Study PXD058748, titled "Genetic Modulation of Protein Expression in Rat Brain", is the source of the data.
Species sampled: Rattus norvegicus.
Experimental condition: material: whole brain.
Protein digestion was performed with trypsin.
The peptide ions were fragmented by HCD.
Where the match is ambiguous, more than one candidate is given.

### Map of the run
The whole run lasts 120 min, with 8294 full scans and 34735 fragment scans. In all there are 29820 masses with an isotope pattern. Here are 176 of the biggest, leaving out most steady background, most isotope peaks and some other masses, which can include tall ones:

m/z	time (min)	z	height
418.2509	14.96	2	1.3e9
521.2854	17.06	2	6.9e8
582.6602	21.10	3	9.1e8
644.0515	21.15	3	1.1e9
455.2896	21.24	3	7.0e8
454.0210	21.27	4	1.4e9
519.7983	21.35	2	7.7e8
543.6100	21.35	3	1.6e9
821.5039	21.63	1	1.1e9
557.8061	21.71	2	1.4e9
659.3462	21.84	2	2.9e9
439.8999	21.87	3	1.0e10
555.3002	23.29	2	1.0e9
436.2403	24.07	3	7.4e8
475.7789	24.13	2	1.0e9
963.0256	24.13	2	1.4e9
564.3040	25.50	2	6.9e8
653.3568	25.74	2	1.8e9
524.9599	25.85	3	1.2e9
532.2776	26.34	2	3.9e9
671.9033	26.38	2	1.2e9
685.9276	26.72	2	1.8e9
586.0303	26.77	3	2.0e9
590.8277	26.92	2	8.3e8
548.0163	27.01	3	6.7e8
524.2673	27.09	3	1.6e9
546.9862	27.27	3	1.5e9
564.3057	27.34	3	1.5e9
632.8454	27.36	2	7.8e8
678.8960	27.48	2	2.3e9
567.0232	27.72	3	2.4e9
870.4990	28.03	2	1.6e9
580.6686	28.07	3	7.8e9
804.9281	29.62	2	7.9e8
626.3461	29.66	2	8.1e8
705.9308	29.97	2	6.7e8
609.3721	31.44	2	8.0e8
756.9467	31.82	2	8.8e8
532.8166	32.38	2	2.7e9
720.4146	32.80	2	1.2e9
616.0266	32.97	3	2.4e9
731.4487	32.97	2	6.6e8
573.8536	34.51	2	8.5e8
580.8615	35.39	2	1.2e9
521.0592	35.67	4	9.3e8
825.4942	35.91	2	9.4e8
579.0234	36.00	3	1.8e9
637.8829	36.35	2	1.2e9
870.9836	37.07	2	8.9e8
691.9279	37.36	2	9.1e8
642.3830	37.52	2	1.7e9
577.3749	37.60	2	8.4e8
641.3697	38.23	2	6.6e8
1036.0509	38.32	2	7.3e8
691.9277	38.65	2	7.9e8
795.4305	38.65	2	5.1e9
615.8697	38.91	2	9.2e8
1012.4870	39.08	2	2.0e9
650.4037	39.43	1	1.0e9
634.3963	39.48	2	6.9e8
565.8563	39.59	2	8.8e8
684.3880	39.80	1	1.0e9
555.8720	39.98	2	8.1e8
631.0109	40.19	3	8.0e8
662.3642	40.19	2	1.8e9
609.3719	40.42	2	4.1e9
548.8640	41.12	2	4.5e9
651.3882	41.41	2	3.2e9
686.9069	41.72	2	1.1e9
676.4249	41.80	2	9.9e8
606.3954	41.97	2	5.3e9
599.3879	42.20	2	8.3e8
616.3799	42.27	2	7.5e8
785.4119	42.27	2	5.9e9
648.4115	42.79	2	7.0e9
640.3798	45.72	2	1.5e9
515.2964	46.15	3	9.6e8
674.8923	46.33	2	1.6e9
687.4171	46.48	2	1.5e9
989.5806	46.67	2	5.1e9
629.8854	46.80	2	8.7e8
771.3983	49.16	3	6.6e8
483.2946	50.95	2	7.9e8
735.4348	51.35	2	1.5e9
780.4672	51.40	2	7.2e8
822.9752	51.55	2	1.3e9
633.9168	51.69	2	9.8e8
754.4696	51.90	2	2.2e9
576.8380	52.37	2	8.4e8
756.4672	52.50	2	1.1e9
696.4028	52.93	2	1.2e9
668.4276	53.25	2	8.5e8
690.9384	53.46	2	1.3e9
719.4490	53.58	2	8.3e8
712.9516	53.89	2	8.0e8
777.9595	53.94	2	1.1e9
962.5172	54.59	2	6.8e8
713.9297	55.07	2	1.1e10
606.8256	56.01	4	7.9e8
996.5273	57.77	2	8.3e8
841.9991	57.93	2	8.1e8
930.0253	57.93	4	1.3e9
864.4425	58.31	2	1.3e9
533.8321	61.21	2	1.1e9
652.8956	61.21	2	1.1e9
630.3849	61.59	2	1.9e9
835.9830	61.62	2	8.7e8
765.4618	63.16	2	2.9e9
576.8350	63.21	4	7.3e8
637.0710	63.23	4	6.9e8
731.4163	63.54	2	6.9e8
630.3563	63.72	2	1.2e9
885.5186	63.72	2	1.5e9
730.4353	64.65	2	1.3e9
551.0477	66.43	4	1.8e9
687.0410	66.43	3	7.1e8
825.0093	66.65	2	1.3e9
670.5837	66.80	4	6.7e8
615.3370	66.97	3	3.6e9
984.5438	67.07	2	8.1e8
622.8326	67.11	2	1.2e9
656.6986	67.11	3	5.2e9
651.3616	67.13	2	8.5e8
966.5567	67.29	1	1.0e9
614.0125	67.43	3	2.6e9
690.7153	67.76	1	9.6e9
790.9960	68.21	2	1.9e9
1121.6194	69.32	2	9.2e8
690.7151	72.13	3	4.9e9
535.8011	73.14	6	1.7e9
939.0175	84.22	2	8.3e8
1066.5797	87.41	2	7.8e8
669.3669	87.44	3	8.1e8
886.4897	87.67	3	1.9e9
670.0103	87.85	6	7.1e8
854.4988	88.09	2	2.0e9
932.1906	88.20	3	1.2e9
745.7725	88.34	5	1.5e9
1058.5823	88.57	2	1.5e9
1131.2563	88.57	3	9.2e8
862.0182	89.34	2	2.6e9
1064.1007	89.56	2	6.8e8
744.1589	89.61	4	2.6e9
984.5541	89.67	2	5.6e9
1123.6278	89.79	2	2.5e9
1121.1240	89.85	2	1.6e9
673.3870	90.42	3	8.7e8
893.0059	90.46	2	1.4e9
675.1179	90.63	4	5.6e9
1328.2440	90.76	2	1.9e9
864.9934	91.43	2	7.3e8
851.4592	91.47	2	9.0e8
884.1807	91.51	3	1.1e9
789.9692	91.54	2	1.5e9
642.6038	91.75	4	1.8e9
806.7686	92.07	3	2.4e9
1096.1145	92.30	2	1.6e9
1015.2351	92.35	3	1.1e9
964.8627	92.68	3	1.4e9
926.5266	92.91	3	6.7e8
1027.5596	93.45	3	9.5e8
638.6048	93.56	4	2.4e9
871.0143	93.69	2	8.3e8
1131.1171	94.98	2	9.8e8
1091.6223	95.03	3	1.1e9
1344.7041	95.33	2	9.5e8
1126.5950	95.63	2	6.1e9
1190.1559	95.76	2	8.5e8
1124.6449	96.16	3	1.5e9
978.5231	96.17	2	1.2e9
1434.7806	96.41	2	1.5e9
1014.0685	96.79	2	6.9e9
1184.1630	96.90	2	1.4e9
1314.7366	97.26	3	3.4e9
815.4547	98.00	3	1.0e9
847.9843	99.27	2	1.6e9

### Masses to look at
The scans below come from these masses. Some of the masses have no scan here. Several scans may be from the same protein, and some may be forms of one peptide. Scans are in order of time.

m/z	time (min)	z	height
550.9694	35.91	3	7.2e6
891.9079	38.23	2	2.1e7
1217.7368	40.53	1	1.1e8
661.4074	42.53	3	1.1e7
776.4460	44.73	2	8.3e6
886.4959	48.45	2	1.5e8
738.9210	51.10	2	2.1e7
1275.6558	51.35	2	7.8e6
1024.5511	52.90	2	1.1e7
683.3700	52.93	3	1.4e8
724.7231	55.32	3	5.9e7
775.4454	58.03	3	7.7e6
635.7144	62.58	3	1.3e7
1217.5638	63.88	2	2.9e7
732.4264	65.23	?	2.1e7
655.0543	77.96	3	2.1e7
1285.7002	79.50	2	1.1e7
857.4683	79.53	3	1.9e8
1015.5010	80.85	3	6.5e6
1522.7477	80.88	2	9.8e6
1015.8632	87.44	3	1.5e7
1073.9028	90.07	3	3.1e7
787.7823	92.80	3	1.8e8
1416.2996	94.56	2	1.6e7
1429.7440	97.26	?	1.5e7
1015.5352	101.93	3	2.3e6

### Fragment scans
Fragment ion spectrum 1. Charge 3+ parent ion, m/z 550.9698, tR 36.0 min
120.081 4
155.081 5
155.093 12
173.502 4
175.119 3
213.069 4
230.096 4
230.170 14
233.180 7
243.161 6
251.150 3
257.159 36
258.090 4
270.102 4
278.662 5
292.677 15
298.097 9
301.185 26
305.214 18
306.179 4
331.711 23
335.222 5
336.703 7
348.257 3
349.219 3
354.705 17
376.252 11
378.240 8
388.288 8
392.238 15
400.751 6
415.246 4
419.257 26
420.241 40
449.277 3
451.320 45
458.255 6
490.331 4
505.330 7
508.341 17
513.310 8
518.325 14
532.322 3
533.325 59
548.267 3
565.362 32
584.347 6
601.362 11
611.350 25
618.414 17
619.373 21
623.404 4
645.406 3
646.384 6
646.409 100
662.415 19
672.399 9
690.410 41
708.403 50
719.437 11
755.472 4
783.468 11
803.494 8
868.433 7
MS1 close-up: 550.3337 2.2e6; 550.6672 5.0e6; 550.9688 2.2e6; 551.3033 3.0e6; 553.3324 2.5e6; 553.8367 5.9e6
Peaks accounted for: y1 (451.320), y2 (611.350), y2^2 (306.179), y3 (708.403), y3^2 (354.705), y4 (868.433), b1 (420.241), b2 (533.325), b3 (646.409), b4 (783.468), b4^2 (392.238), a2 (505.330), a3 (618.414), a4 (755.472), int C(+57.02)P-CO (230.096), int LH (251.150), int C(+57.02)P (258.090), int HC(+57.02)-CO (270.102), int HC(+57.02) (298.097), tag ion (305.214)
Putative peptide: (+304.21)-DLLHC(+57.02)PC(+57.02)K(+304.21)
Conf.: 0.99
From: Autophagy protein 5 (Atg5, Q3MQ06)

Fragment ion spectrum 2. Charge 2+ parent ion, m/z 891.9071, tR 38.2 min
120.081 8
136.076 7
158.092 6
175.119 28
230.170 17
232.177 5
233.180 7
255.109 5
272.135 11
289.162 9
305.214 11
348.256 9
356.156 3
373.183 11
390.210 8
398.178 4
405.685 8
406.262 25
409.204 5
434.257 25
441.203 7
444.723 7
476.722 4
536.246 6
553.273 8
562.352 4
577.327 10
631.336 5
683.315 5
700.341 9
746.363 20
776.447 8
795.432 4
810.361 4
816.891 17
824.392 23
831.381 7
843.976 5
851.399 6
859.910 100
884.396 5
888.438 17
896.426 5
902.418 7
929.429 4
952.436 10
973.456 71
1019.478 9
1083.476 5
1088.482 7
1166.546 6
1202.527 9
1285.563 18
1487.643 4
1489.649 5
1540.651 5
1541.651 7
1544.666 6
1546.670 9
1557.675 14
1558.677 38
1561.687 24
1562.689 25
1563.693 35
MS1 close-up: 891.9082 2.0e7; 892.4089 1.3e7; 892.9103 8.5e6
Peaks accounted for: y1 (175.119), y2 (289.162), y3 (390.210), y4 (553.273), y5 (700.341), y6 (831.381), y7 (902.418), y8 (973.456), y9 (1088.482), y10 (1202.527), b1 (434.257), b4 (810.361), b6 (952.436), b7 (1083.476), y1-NH3 (158.092), y2-NH3 (272.135), y3-NH3 (373.183), y4-NH3 (536.246), y5-NH3 (683.315), y11-CH4SO (1285.563), b3-CH4SO (631.336), b4-CH4SO (746.363), b6-CH4SO (888.438), b7-CH4SO (1019.478), b8-CH4SO (1166.546), a1 (406.262), precursor-CH4SO^2 (859.910), Imm-F (120.081), Imm-Y (136.076), tag ion (305.214)
Putative peptide: (+304.21)-EM(+15.99)NDAAMFYTNR
Conf.: 0.99
From: Adenylyl cyclase-associated protein 1 (Cap1, Q08163)

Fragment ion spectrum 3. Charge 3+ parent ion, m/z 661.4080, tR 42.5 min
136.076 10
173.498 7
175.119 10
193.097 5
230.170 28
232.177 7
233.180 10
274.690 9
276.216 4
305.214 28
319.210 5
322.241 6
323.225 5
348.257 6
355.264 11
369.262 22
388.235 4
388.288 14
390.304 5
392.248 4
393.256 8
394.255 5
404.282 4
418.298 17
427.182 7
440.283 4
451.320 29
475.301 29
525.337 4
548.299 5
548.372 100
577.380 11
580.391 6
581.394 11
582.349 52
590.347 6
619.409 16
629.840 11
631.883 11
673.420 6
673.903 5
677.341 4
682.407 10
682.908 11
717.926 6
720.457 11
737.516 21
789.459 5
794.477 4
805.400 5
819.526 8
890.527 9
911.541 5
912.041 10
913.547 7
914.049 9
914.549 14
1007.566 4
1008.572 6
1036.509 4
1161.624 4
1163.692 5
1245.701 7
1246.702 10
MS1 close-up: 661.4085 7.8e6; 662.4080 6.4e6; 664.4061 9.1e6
Peaks accounted for: y1 (451.320), y2 (548.372), y2^2 (274.690), y3 (619.409), y4 (720.457), y5 (819.526), y9 (1245.701), b1 (737.516), b1^2 (369.262), b3^2 (475.301), b5 (1163.692), b5^2 (582.349), b6^2 (631.883), b7^2 (682.407), b8^2 (717.926), int PDVD (427.182), tag ion (305.214), b7^2 M+1 (682.908), y9 M+1 (1246.702)
Putative peptide: (+304.21)-K(+304.21)PDVDVTAPK(+304.21)
Conf.: 0.99
From: AHNAK nucleoprotein (Ahnak, A0ABK0LFP9)

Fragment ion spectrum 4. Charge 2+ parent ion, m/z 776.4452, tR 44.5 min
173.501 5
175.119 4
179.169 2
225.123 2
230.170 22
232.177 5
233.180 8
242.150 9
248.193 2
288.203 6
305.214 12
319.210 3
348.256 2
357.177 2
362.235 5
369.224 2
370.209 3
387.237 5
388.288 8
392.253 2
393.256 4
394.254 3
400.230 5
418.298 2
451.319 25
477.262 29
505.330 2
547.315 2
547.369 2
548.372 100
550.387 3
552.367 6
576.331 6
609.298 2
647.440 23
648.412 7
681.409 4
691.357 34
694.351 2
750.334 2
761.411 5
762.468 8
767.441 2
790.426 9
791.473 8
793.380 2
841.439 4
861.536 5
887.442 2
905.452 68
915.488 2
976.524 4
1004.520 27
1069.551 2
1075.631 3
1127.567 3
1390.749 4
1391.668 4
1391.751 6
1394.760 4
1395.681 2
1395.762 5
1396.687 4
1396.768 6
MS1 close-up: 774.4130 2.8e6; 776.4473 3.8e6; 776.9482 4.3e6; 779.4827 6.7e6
Peaks accounted for: y1 (451.319), y2 (548.372), y3 (647.440), y4 (762.468), y5 (861.536), y7 (1075.631), b1 (362.235), b2 (477.262), b3 (576.331), b4 (691.357), b5 (790.426), b6 (905.452), b7 (1004.520), b6-H2O (887.442), a7 (976.524), precursor-H2O^2 (767.441), tag ion (305.214)
Putative peptide: (+304.21)-GDVDVDVPK(+304.21)
Conf.: 0.99
From: AHNAK nucleoprotein (Ahnak, A0ABK0LFP9)

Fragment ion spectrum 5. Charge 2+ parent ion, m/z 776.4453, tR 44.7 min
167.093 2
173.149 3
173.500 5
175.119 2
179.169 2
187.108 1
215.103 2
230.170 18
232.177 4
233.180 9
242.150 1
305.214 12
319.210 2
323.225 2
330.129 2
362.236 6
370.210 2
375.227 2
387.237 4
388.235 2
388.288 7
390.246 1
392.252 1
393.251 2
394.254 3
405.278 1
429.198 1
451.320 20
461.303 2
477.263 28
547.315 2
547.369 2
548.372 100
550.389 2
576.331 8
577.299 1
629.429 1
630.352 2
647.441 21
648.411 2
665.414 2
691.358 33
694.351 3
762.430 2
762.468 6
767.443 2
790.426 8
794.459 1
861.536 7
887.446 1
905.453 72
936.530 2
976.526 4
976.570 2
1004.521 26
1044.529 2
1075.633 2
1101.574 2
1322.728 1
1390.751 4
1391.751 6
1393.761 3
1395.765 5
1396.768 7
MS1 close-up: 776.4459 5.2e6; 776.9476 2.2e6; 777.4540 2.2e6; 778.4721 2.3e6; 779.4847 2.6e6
Same precursor as scan 4 and at about the same time. Recurring here: that scan's b6, b7, y1, y2, y3, y4, y5 and y7.
Peaks accounted for: y1 (451.320), y2 (548.372), y3 (647.441), y4 (762.468), y5 (861.536), y6 (976.570), y7 (1075.633), b1 (362.236), b2 (477.263), b3 (576.331), b4 (691.358), b5 (790.426), b6 (905.453), b7 (1004.521), b8 (1101.574), y3-H2O (629.429), b6-H2O (887.446), a5 (762.430), a7 (976.526), precursor-H2O^2 (767.443), int DV-CO (187.108), int DV (215.103), int DVD (330.129), int DVDV (429.198), tag ion (305.214)
Putative peptide: (+304.21)-GDVDVDVPK(+304.21)
Conf.: 0.99
From: AHNAK nucleoprotein (Ahnak, A0ABK0LFP9)

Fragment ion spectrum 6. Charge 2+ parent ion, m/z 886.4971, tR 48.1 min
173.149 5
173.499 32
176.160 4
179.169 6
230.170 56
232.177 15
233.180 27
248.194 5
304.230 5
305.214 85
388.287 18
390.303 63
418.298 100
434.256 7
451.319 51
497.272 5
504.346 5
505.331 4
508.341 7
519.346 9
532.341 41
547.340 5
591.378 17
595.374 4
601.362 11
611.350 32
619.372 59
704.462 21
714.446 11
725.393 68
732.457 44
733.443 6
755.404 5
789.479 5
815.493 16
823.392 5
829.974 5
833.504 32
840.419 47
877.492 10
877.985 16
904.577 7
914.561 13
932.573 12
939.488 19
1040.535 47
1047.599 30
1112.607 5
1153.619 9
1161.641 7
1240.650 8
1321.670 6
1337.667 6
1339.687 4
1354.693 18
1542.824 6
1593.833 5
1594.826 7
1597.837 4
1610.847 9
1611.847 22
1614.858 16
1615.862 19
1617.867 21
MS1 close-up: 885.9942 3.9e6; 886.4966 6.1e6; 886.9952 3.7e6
Peaks accounted for: y1 (451.319), y2 (611.350), y3 (725.393), y4 (840.419), y5 (939.488), y6 (1040.535), y7 (1153.619), y8 (1240.650), y9 (1354.693), b1 (418.298), b2 (532.341), b3 (619.372), b4 (732.457), b5 (833.504), b6 (932.573), b7 (1047.599), b8 (1161.641), b9 (1321.670), y4-NH3 (823.392), y9-NH3 (1337.667), b3-H2O (601.362), b4-H2O (714.446), b5-H2O (815.493), b6-H2O (914.561), a1 (390.303), a2 (504.346), a3 (591.378), a4 (704.462), a6 (904.577), precursor-H2O^2 (877.492), precursor-NH3^2 (877.985), tag ion (305.214)
Putative peptide: (+304.21)-INSITVDNC(+57.02)K(+304.21)
Conf.: 0.99
From: Adenylyl cyclase-associated protein 1 (Cap1, Q08163)

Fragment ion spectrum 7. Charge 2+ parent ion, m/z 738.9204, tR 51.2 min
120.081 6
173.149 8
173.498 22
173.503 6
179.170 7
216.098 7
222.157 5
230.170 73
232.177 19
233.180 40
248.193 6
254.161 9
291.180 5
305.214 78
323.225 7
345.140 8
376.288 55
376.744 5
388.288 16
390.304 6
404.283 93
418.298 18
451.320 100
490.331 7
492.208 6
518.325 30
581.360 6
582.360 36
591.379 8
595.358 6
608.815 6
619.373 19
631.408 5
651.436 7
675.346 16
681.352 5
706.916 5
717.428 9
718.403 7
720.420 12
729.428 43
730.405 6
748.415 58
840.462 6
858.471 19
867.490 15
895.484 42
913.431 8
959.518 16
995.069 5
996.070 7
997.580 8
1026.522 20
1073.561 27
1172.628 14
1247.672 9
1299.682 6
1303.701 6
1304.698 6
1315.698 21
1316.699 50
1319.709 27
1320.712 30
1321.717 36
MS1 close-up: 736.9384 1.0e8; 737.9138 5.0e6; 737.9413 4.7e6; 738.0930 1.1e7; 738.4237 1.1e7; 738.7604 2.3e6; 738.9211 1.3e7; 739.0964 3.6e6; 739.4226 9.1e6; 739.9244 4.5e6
Peaks accounted for: y1 (451.320), y2 (582.360), y3 (729.428), y4 (858.471), y5 (959.518), y6 (1073.561), b1 (404.283), b2 (518.325), b3 (619.373), b4 (748.415), b5 (895.484), b6 (1026.522), y4-H2O (840.462), a1 (376.288), a2 (490.331), a3 (591.379), a4 (720.420), a5 (867.490), precursor-NH3^2 (730.405), int NT (216.098), int NTE (345.140), int NTEF (492.208), Imm-F (120.081), tag ion (305.214)
Putative peptide: (+304.21)-VNTEFMK(+304.21)
Conf.: 0.99
From: Tripeptidyl-peptidase 1 (Tpp1, Q9EQV6)

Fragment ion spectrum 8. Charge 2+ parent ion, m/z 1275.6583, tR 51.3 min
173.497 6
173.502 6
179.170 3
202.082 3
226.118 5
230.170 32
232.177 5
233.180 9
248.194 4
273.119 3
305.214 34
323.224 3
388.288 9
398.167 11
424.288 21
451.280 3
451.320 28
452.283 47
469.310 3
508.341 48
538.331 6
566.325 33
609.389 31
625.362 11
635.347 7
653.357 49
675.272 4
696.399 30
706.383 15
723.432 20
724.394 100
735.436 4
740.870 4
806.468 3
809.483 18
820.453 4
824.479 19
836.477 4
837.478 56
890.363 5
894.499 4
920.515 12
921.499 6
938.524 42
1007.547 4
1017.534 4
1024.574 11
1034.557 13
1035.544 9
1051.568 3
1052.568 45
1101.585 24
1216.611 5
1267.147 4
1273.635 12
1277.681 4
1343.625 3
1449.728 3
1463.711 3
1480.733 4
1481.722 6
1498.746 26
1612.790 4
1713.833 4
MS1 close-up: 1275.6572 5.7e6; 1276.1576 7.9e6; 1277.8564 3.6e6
Peaks accounted for: y1 (451.320), y2 (508.341), y3 (609.389), y4 (723.432), y5 (824.479), y7 (1101.585), y8 (1216.611), y9 (1273.635), y11 (1498.746), y13 (1713.833), b1 (452.283), b2 (566.325), b3 (653.357), b4 (724.394), b5 (837.478), b6 (938.524), b7 (1052.568), b9 (1277.681), b11 (1449.728), b12 (1612.790), y5-H2O (806.468), y11-H2O (1480.733), y11-NH3 (1481.722), y11-H2O^2 (740.870), b3-H2O (635.347), b4-H2O (706.383), b5-NH3 (820.453), b6-H2O (920.515), b6-NH3 (921.499), b7-H2O (1034.557), b7-NH3 (1035.544), a1 (424.288), a2 (538.331), a3 (625.362), a4 (696.399), a5 (809.483), a7 (1024.574), precursor-NH3^2 (1267.147), int NS (202.082), int PQ (226.118), int NSA (273.119), int PQGD (398.167), int PQGDYN (675.272), tag ion (305.214)
Putative peptide: (+304.21)-FNSAITNPQGDYNTNTGK(+304.21)
Conf.: 0.99
From: Complement C1q subcomponent subunit C (C1qc, P31722)

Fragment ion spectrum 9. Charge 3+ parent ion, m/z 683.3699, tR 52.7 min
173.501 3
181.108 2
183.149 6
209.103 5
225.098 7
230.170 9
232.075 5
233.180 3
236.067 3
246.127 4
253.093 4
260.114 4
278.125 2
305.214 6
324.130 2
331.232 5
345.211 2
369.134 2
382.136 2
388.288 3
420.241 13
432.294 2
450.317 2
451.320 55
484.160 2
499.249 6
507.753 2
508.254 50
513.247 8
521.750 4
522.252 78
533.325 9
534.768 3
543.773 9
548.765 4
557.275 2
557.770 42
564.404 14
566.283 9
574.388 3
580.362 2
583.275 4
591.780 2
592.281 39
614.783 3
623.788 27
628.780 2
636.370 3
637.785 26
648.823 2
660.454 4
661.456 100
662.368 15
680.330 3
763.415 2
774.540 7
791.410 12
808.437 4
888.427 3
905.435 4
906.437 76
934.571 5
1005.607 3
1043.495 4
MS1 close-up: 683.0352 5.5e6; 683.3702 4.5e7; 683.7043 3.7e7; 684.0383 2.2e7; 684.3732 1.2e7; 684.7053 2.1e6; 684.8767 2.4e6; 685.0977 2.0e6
Peaks accounted for: y1 (451.320), y2 (564.404), y3 (661.456), y3^2 (331.232), y4 (774.540), y5 (934.571), y6 (1005.607), b1 (420.241), b2 (533.325), b3 (662.368), b4 (791.410), b5 (906.437), b6 (1043.495), b6^2 (522.252), b7^2 (557.770), b8^2 (637.785), b5-H2O (888.427), b6-H2O^2 (513.247), b7-H2O^2 (548.765), b8-H2O^2 (628.780), a4 (763.415), int HA-CO (181.108), int HA (209.103), int DH-CO (225.098), int AC(+57.02) (232.075), int DH (253.093), int DHA (324.130), int HAC(+57.02) (369.134), int EDH (382.136), int DHAC(+57.02) (484.160), tag ion (305.214)
Putative peptide: (+304.21)-DLEEDHAC(+57.02)IPIK(+304.21)
Conf.: 0.99
From: Elongation factor 2 (Eef2, P05197)

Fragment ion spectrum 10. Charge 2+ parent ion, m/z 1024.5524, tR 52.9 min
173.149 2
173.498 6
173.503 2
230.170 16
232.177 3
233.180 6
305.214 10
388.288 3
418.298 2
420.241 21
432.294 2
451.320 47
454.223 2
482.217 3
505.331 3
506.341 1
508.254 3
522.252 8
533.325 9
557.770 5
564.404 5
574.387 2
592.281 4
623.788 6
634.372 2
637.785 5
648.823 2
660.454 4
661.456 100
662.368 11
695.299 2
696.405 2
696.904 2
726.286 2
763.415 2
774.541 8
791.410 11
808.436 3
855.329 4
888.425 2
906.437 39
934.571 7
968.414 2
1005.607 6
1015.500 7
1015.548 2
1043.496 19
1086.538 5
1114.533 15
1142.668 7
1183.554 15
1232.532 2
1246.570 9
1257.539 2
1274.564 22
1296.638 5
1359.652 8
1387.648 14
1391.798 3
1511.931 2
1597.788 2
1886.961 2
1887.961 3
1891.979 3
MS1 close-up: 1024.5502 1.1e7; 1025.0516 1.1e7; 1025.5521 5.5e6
The same neutral mass as scan 9, in a different charge state and at about the same time. The peaks in common include scan 9's b7^2, b8^2, y1, y2, y3, y4, y5 and y6.
Peaks accounted for: y1 (451.320), y2 (564.404), y3 (661.456), y4 (774.541), y5 (934.571), y6 (1005.607), y7 (1142.668), b1 (420.241), b2 (533.325), b3 (662.368), b4 (791.410), b5 (906.437), b6 (1043.496), b6^2 (522.252), b7 (1114.533), b7^2 (557.770), b8 (1274.564), b8^2 (637.785), b9 (1387.648), b11 (1597.788), b5-H2O (888.425), a2 (505.331), a3 (634.372), a4 (763.415), a6 (1015.500), a7 (1086.538), a8 (1246.570), a9 (1359.652), precursor-H2O^2 (1015.548), int HAC(+57.02)I (482.217), tag ion (305.214)
Putative peptide: (+304.21)-DLEEDHAC(+57.02)IPIK(+304.21)
Conf.: 0.99
From: Elongation factor 2 (Eef2, P05197)

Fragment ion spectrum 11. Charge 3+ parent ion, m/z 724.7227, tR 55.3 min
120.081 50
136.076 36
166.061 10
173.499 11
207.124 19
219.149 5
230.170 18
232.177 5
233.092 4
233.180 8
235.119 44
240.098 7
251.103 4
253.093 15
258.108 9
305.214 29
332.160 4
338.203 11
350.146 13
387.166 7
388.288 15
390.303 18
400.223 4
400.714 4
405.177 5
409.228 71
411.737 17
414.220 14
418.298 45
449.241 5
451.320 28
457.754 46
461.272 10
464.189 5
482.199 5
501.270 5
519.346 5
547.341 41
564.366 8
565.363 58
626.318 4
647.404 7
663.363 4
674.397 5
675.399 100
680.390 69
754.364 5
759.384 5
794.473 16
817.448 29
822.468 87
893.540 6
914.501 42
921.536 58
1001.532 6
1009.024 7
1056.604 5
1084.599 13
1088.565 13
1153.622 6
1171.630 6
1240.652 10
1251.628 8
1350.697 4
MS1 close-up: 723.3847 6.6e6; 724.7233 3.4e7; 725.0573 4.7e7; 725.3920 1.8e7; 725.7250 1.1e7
Peaks accounted for: y1 (451.320), y2 (565.363), y3 (680.390), y4 (817.448), y4^2 (409.228), y5 (914.501), y5^2 (457.754), y6 (1001.532), y6^2 (501.270), y7 (1088.565), y8 (1251.628), y8^2 (626.318), y9 (1350.697), b1 (418.298), b2 (547.341), b3 (675.399), b4 (822.468), b5 (921.536), b6 (1084.599), b7 (1171.630), y3-NH3 (663.363), y4-H2O^2 (400.223), y4-NH3^2 (400.714), y5-NH3^2 (449.241), b7-H2O (1153.622), b8-H2O (1240.652), a1 (390.303), a2 (519.346), a3 (647.404), a4 (794.473), a5 (893.540), a6 (1056.604), int PH-CO (207.124), int YS-H2O (233.092), int PH (235.119), int EQ-H2O (240.098), int YS (251.103), int HD (253.093), int EQ (258.108), int PHD (350.146), int EQF-H2O (387.166), int EQF (405.177), int PHDN (464.189), Imm-F (120.081), Imm-Y (136.076), tag ion (305.214)
Putative peptide: (+304.21)-IEQFVYSSPHDNK(+304.21)
Conf.: 0.99
From: Serine--tRNA ligase, cytoplasmic (Sars1, Q6P799)

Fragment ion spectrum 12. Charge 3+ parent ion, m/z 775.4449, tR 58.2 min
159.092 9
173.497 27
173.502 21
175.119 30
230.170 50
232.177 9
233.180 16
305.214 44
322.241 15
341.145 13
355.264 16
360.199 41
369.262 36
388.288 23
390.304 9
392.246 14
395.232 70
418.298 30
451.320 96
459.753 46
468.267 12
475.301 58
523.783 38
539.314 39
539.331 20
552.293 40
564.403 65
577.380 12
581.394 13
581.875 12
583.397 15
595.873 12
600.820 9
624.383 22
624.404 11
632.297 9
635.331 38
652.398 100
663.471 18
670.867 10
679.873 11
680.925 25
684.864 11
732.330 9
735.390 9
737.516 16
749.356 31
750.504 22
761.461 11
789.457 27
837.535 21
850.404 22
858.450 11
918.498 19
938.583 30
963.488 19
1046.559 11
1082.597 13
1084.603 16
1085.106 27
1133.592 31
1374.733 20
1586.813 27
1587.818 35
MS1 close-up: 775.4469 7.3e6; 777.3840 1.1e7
Peaks accounted for: y1 (451.320), y2 (564.403), y3 (663.471), y4 (750.504), y5 (837.535), y6 (938.583), b1 (392.246), b2 (539.314), b3 (652.398), b4 (789.457), b4^2 (395.232), b5 (918.498), b5^2 (459.753), b6 (1046.559), b6^2 (523.783), b7^2 (552.293), b8^2 (600.820), b9-H2O^2 (635.331), b10-H2O^2 (684.864), b11-H2O^2 (735.390), a3 (624.404), a4 (761.461), tag ion (305.214)
Putative peptide: (+304.21)-SFIHEQGPSVTSSVIK(+304.21)
Conf.: 0.90
From: BTB/POZ domain-containing protein 8 (Btbd8, D4A0X3)

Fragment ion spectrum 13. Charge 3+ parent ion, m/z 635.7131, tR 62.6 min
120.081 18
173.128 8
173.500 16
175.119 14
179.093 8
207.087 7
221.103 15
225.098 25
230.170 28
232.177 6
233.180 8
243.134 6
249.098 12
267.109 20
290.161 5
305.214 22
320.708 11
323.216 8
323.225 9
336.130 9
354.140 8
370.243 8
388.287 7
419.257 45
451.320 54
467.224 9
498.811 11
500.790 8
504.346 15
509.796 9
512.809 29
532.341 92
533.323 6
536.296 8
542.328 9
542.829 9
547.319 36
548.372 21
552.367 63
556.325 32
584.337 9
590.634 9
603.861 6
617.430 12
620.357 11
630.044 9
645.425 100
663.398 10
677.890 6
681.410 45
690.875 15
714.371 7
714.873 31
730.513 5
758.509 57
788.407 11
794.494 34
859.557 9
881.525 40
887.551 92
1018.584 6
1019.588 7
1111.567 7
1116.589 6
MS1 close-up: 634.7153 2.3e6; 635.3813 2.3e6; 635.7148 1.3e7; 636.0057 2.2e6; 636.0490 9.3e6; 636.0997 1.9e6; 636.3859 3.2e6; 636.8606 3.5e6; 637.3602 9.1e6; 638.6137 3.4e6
Peaks accounted for: y1 (451.320), y2 (552.367), y3 (681.410), y4 (794.494), y5 (881.525), y6 (1018.584), y6^2 (509.796), b1 (419.257), b2 (532.341), b3 (645.425), b4 (758.509), b5 (887.551), b6^2 (512.809), b7^2 (556.325), y3-H2O (663.398), y6-H2O^2 (500.790), b7-H2O^2 (547.319), b8-H2O^2 (603.861), a2 (504.346), a3 (617.430), a4 (730.513), a5 (859.557), precursor-NH3^3 (630.044), int HS-H2O (207.087), int HS (225.098), int LE (243.134), int EH-H2O (249.098), int EH (267.109), int EHS-H2O (336.130), int EHS (354.140), int LEHS (467.224), tag ion (305.214), y6 M+1 (1019.588)
Putative peptide: (+304.21)-NLLLEHSLETK(+304.21)
Conf.: 0.99
From: Vacuolar protein sorting-associated protein 37A (Vps37a, A6JPV3)

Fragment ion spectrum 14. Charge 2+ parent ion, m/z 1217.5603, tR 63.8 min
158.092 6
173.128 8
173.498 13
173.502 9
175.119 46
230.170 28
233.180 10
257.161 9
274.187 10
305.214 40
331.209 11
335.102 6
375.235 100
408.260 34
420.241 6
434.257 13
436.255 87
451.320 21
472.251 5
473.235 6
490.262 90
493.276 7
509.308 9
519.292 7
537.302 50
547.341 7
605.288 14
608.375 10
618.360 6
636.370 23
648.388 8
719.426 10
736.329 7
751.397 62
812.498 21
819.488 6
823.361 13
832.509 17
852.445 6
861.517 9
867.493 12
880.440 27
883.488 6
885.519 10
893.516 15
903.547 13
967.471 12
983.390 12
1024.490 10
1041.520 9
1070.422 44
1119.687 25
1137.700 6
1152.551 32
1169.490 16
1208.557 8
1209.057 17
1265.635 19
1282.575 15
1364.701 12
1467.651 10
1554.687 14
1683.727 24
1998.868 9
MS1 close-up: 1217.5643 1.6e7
Peaks accounted for: y1 (175.119), y2 (274.187), y3 (375.235), y4 (490.262), y5 (605.288), y6 (736.329), y7 (823.361), y8 (983.390), y9 (1070.422), y10 (1169.490), y11 (1282.575), y13 (1467.651), y14 (1554.687), y15 (1683.727), y18 (1998.868), b1 (436.255), b2 (537.302), b3 (636.370), b4 (751.397), b5 (880.440), b6 (967.471), b7 (1024.490), b8 (1152.551), b9 (1265.635), b10 (1364.701), y1-NH3 (158.092), y2-NH3 (257.161), y4-H2O (472.251), y4-NH3 (473.235), b2-H2O (519.292), b3-H2O (618.360), a1 (408.260), a2 (509.308), a3 (608.375), a5 (852.445), precursor-H2O^2 (1208.557), precursor-NH3^2 (1209.057), int SC(+57.02)S (335.102), tag ion (305.214)
Putative peptide: (+304.21)-MTVDESGQLVSC(+57.02)SMDDTVR
Conf.: 0.99
From: WD repeat-containing protein 1 (Wdr1, Q5RKI0)

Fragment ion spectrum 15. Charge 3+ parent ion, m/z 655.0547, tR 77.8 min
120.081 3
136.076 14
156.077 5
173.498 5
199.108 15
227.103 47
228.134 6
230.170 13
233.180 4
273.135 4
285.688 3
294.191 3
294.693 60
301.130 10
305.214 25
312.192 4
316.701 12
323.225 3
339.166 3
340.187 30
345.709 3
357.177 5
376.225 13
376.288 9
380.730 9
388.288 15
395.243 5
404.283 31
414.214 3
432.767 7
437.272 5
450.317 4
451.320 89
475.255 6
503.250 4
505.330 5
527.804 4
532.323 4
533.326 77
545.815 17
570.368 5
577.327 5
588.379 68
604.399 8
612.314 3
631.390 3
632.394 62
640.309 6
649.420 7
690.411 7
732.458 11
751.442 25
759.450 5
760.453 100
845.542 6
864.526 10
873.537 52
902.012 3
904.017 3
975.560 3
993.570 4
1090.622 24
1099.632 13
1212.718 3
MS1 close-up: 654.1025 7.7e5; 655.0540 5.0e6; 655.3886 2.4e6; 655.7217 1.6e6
Peaks accounted for: y1 (451.320), y2 (588.379), y2^2 (294.693), y3 (751.442), y3^2 (376.225), y4 (864.526), y4^2 (432.767), y5 (993.570), y6 (1090.622), y6^2 (545.815), b1 (404.283), b2 (533.326), b3 (632.394), b4 (760.453), b5 (873.537), b7 (1099.632), b8 (1212.718), y2-H2O (570.368), y5-H2O (975.560), a1 (376.288), a2 (505.330), a3 (604.399), a4 (732.458), a5 (845.542), int PE-CO (199.108), int PE (227.103), int VQ (228.134), int YH-CO (273.135), int YH (301.130), int EVQ-H2O (339.166), int LPE (340.187), int EVQ (357.177), int LYH (414.214), int PELY (503.250), int PELYH (640.309), Imm-Y (136.076), tag ion (305.214)
Putative peptide: (+304.21)-VEVQLPELYHK(+304.21)
Conf.: 0.99
From: Voltage-gated potassium channel subunit beta-1 (Kcnab1, P63144)

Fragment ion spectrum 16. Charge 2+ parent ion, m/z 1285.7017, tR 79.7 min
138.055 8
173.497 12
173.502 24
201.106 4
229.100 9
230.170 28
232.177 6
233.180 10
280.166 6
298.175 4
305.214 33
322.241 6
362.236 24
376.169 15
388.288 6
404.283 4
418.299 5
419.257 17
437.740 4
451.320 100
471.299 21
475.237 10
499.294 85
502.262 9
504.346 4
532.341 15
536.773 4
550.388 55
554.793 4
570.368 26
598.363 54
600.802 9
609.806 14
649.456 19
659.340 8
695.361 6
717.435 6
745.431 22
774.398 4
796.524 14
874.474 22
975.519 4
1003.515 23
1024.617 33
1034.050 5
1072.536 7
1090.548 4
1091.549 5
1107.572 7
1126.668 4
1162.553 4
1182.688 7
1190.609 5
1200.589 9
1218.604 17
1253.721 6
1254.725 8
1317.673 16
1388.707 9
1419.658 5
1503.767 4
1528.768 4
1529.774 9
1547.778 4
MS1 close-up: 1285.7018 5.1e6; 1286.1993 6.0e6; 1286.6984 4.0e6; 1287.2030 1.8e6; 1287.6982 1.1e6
Peaks accounted for: y1 (451.320), y2 (550.388), y3 (649.456), y4 (796.524), y6 (1024.617), y8 (1182.688), y9 (1253.721), b1 (362.236), b2 (499.294), b3 (598.363), b4 (745.431), b5 (874.474), b6 (1003.515), b7 (1090.548), b8 (1218.604), b9 (1317.673), b9^2 (659.340), b10 (1388.707), b7-H2O (1072.536), b8-H2O (1200.589), b12-H2O (1528.768), a2 (471.299), a3 (570.368), a4 (717.435), a6 (975.519), a8 (1190.609), int PM-CO (201.106), int PM (229.100), int PMF (376.169), int PMFV (475.237), tag ion (305.214), b7 M+1 (1091.549), y9 M+1 (1254.725)
Putative peptide: (+304.21)-GHVFEESQVAGTPMFVVK(+304.21)
Conf.: 0.99
From: Elongation factor 2 (Eef2, P05197)

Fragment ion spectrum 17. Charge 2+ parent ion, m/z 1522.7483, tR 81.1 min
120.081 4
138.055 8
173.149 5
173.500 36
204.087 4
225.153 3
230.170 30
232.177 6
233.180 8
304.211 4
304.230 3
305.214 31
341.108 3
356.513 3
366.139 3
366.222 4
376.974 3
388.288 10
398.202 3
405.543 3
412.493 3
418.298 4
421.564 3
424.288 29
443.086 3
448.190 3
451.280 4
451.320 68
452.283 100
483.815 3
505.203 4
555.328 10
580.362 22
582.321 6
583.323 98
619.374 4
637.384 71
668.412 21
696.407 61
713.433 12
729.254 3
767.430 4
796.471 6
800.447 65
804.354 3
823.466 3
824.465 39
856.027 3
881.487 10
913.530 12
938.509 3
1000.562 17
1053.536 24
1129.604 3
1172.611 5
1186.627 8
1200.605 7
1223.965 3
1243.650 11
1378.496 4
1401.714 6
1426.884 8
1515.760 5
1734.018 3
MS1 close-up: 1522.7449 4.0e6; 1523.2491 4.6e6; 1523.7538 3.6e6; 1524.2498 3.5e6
Peaks accounted for: y1 (451.320), y2 (580.362), y3 (637.384), y4 (800.447), y5 (913.530), y6 (1000.562), y7 (1129.604), y8 (1186.627), y9 (1243.650), y11 (1401.714), y12 (1515.760), b1 (452.283), b2 (583.323), b3 (696.407), b4 (824.465), b5 (881.487), b6 (938.509), b7 (1053.536), b8 (1200.605), y3-H2O (619.374), a1 (424.288), a2 (555.328), a3 (668.412), a4 (796.471), a8 (1172.611), Imm-F (120.081), tag ion (305.214)
Putative peptide: (+304.21)-FMIQGGDFSNQNGTGGESIYGEK(+304.21)
Conf.: 0.99
From: Peptidyl-prolyl cis-trans isomerase D (Ppid, Q6DGG0)

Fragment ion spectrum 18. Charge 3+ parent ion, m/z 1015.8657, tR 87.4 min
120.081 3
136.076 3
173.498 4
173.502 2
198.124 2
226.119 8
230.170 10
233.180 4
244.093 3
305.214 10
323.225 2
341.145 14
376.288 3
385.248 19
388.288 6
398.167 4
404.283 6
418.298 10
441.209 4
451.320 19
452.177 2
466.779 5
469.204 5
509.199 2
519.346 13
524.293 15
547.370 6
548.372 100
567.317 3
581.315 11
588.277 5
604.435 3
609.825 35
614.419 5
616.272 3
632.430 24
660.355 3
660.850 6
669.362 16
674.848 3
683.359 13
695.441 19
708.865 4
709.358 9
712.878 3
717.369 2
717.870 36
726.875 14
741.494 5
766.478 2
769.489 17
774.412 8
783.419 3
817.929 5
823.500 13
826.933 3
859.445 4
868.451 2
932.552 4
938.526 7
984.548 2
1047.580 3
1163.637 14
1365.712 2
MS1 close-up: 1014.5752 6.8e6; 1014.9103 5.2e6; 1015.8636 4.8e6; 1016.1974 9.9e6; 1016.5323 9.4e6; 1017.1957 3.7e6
Peaks accounted for: y1 (451.320), y2 (548.372), y3 (695.441), y4 (766.478), y5 (823.500), y6 (938.526), y8 (1163.637), b1 (418.298), b2 (519.346), b3 (632.430), b4 (769.489), b4^2 (385.248), b5 (932.552), b5^2 (466.779), b6 (1047.580), b6^2 (524.293), b7^2 (581.315), b8^2 (609.825), b9 (1365.712), b9^2 (683.359), b10^2 (726.875), b11^2 (783.419), b12^2 (826.933), b3-H2O (614.419), b9-NH3^2 (674.848), b10-H2O^2 (717.870), b11-H2O^2 (774.412), b12-H2O^2 (817.929), b13-H2O^2 (868.451), a3 (604.435), a4 (741.494), int PQ-CO (198.124), int PQ (226.119), int QD (244.093), int PQD (341.145), int PQDG (398.167), int PQDGA (469.204), int PQDGAF (616.272), Imm-F (120.081), Imm-Y (136.076), tag ion (305.214)
Putative peptide: (+304.21)-LTIHYDNGFSISTEPQDGAFPK(+304.21)
Conf.: 0.99
From: Beta-1-syntrophin (Sntb1, A6HRH8)

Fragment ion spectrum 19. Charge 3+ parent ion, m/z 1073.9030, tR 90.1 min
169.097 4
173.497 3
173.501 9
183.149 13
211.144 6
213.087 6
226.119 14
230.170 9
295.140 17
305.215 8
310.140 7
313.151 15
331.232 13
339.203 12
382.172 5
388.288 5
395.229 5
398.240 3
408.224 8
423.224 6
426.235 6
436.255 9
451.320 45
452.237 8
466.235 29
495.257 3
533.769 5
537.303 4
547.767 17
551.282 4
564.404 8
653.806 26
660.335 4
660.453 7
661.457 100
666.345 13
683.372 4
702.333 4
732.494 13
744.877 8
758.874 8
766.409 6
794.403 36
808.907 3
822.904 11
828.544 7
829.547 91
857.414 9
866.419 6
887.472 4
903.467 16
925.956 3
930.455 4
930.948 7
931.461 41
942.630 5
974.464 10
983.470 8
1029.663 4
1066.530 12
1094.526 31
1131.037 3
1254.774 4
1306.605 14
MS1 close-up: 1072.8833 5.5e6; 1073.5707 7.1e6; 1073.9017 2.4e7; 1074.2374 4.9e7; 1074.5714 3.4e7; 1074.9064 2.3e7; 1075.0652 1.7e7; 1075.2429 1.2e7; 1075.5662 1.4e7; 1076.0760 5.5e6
Peaks accounted for: y1 (451.320), y2 (564.404), y3 (661.457), y3^2 (331.232), y4 (732.494), y5 (829.547), y6 (942.630), y7 (1029.663), y9 (1254.774), b1 (436.255), b2 (537.303), b3 (666.345), b4 (794.403), b5 (931.461), b5^2 (466.235), b6 (1094.526), b6^2 (547.767), b8 (1306.605), b8^2 (653.806), b9^2 (702.333), b10^2 (758.874), b11^2 (822.904), b12^2 (866.419), b14^2 (983.470), b12-H2O^2 (857.414), b13-H2O^2 (930.948), b14-H2O^2 (974.464), b17-NH3^2 (1131.037), a4 (766.409), a5 (903.467), a6 (1066.530), int PA (169.097), int PI-CO (183.149), int PI (211.144), int PD (213.087), int PQ (226.119), int SPQ-H2O (295.140), int PDP (310.140), int SPQ (313.151), int PIQ (339.203), int PDPI (423.224), int PIQS (426.235), int PDPIQ (551.282), int PIQSFS (660.335), tag ion (305.215)
Putative peptide: (+304.21)-MTEQHYPDPIQSFSPQSIPAPLK(+304.21)
Conf.: 0.99
From: Phosphoribosylformylglycinamidine synthase (Pfas, D4AB17)

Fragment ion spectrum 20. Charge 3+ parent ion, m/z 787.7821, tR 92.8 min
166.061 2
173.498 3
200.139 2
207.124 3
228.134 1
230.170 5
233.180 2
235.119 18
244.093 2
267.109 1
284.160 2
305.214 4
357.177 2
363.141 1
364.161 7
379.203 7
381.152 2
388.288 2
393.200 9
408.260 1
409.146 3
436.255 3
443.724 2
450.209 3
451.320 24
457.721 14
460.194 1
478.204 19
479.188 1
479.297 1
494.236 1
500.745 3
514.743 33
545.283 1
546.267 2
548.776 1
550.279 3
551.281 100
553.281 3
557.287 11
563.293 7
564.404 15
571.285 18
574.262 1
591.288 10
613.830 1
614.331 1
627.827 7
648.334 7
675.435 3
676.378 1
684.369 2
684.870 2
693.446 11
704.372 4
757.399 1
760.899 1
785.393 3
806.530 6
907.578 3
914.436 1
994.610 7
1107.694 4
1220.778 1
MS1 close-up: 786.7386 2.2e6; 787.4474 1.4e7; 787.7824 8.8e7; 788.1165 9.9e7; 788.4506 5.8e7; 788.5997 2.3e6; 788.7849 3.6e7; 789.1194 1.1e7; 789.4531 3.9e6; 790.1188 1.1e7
Peaks accounted for: y1 (451.320), y2 (564.404), y3 (693.446), y4 (806.530), y5 (907.578), y6 (994.610), y7 (1107.694), y8 (1220.778), b1 (436.255), b2 (551.281), b3 (648.334), b4 (785.393), b4^2 (393.200), b5 (914.436), b5^2 (457.721), b6^2 (514.743), b7^2 (571.285), b8^2 (627.827), b9^2 (684.369), y3-H2O (675.435), a1 (408.260), a4 (757.399), int NI-CO (200.139), int PH-CO (207.124), int NI (228.134), int PH (235.119), int EN (244.093), int HE (267.109), int ENI (357.177), int HEN-H2O (363.141), int PHE (364.161), int HEN (381.152), int PHEN (478.204), int DPHE (479.188), int HENI (494.236), int PHENI (591.288), int PHENIL (704.372), tag ion (305.214), b9^2 M+1 (684.870)
Putative peptide: (+304.21)-MDPHENILLSTLEIK(+304.21)
Conf.: 0.99
From: Gamma-aminobutyric acid receptor subunit beta-2 (Gabrb2, P63138)

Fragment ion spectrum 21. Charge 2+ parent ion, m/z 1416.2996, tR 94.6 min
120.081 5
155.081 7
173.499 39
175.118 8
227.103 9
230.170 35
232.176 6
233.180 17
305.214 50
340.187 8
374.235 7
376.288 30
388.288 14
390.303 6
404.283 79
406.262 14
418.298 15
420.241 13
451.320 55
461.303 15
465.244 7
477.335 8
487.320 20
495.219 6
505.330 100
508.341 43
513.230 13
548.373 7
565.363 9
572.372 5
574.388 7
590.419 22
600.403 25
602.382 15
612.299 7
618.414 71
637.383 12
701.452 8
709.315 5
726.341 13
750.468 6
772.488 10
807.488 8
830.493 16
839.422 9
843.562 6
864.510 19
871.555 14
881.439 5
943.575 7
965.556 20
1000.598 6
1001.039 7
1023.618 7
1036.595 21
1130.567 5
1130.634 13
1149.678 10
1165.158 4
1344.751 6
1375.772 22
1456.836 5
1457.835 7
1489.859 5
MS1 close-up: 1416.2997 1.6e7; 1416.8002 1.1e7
Peaks accounted for: y1 (451.320), y2 (508.341), y3 (637.383), y4 (750.468), y5 (807.488), y6 (864.510), y7 (965.556), y8 (1036.595), y9 (1149.678), y11 (1375.772), b1 (404.283), b2 (505.330), b3 (618.414), b5 (772.488), b6 (871.555), b9 (1130.634), b12 (1456.836), b2-H2O (487.320), b3-H2O (600.403), a1 (376.288), a2 (477.335), a3 (590.419), a6 (843.562), int PG (155.081), int PE (227.103), int LPE (340.187), int PGVSGD (513.230), tag ion (305.214), b12 M+1 (1457.835)
Putative peptide: (+304.21)-VTLPGVSGDVNLPEIATGGLEGK(+304.21)
Conf.: 0.99
From: AHNAK nucleoprotein (Ahnak, A0ABK0LFP9)

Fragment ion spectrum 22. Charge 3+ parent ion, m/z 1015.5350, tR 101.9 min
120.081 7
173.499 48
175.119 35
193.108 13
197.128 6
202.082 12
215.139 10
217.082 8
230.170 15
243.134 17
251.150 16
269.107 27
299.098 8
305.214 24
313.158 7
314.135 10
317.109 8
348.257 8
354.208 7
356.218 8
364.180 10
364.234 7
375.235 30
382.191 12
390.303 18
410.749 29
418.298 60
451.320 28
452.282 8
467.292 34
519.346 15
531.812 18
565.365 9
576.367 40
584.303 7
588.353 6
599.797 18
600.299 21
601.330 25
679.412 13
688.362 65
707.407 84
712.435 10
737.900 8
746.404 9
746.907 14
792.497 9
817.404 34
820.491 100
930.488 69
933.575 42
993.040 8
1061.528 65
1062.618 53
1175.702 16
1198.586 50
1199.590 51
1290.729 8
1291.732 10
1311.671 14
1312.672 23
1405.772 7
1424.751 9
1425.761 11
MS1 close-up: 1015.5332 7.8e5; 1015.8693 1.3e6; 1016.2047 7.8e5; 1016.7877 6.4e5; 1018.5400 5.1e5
Peaks accounted for: y1 (175.119), y3 (375.235), y5 (601.330), y6 (688.362), y7 (817.404), y8 (930.488), y9 (1061.528), y10 (1198.586), y10^2 (599.797), y11 (1311.671), y12 (1424.751), b1 (418.298), b2 (519.346), b3 (576.367), b4 (707.407), b5 (820.491), b6 (933.575), b7 (1062.618), b8 (1175.702), b9 (1290.729), y5-NH3 (584.303), a1 (390.303), a4 (679.412), a5 (792.497), int NS (202.082), int LE-CO (215.139), int SE (217.082), int LE (243.134), int LH (251.150), int HM (269.107), int DNS-H2O (299.098), int ESP (314.135), int DNS (317.109), int LLE (356.218), int LLH (364.234), int LHM (382.191), tag ion (305.214), y10^2 M+1 (600.299), y10 M+1 (1199.590), b9 M+1 (1291.732), y12 M+1 (1425.761)
Putative peptide: (+304.21)-ITGMLLEIDNSELLHMLESPESLR
Conf.: 0.99
From: Polyadenylate-binding protein 1 (Pabpc1, Q9EPH8)

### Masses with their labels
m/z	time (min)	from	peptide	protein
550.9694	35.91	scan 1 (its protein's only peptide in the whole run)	(+304.21)-DLLHC(+57.02)PC(+57.02)K(+304.21)	Atg5 (rests on one peptide)
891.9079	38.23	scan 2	(+304.21)-EM(+15.99)NDAAMFYTNR	Cap1
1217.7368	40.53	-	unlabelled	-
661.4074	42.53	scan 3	(+304.21)-K(+304.21)PDVDVTAPK(+304.21)	Ahnak
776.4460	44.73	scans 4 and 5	(+304.21)-GDVDVDVPK(+304.21)	Ahnak
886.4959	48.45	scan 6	(+304.21)-INSITVDNC(+57.02)K(+304.21)	Cap1
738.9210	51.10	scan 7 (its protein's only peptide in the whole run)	(+304.21)-VNTEFMK(+304.21)	Tpp1 (rests on one peptide)
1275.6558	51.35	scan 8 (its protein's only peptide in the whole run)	(+304.21)-FNSAITNPQGDYNTNTGK(+304.21)	C1qc (rests on one peptide)
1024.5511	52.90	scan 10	(+304.21)-DLEEDHAC(+57.02)IPIK(+304.21)	Eef2
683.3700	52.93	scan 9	(+304.21)-DLEEDHAC(+57.02)IPIK(+304.21)	Eef2
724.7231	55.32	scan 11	(+304.21)-IEQFVYSSPHDNK(+304.21)	Sars1
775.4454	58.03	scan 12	(+304.21)-SFIHEQGPSVTSSVIK(+304.21)	Btbd8
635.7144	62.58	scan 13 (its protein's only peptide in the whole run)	(+304.21)-NLLLEHSLETK(+304.21)	Vps37a (rests on one peptide)
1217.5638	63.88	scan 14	(+304.21)-MTVDESGQLVSC(+57.02)SMDDTVR	Wdr1
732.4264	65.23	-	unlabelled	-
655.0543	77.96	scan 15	(+304.21)-VEVQLPELYHK(+304.21)	Kcnab1
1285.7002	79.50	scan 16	(+304.21)-GHVFEESQVAGTPMFVVK(+304.21)	Eef2
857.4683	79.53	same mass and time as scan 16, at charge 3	(+304.21)-GHVFEESQVAGTPMFVVK(+304.21)	Eef2
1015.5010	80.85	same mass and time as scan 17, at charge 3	(+304.21)-FMIQGGDFSNQNGTGGESIYGEK(+304.21)	Ppid
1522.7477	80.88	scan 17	(+304.21)-FMIQGGDFSNQNGTGGESIYGEK(+304.21)	Ppid
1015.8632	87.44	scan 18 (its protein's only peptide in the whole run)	(+304.21)-LTIHYDNGFSISTEPQDGAFPK(+304.21)	Sntb1 (rests on one peptide)
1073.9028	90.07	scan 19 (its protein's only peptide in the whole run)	(+304.21)-MTEQHYPDPIQSFSPQSIPAPLK(+304.21)	Pfas (rests on one peptide)
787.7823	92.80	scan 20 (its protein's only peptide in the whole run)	(+304.21)-MDPHENILLSTLEIK(+304.21)	Gabrb2 (rests on one peptide)
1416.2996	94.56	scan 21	(+304.21)-VTLPGVSGDVNLPEIATGGLEGK(+304.21)	Ahnak
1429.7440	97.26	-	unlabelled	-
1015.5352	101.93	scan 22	(+304.21)-ITGMLLEIDNSELLHMLESPESLR	Pabpc1

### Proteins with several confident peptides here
- Scans 2 and 6: 2 peptides of Adenylyl cyclase-associated protein 1 (Cap1, Q08163). These scans cover residues 155-166 and 366-375 of its 474 residues.
- Scans 3, 4, 5 and 21: 3 peptides of AHNAK nucleoprotein (Ahnak, A0ABK0LFP9). These scans cover residues 497-519, 2221-2229 and 2810-2819 of its 5678 residues.
- Scans 9, 10 and 16: 2 peptides of Elongation factor 2 (Eef2, P05197). These scans cover residues 560-571 and 768-785 of its 858 residues.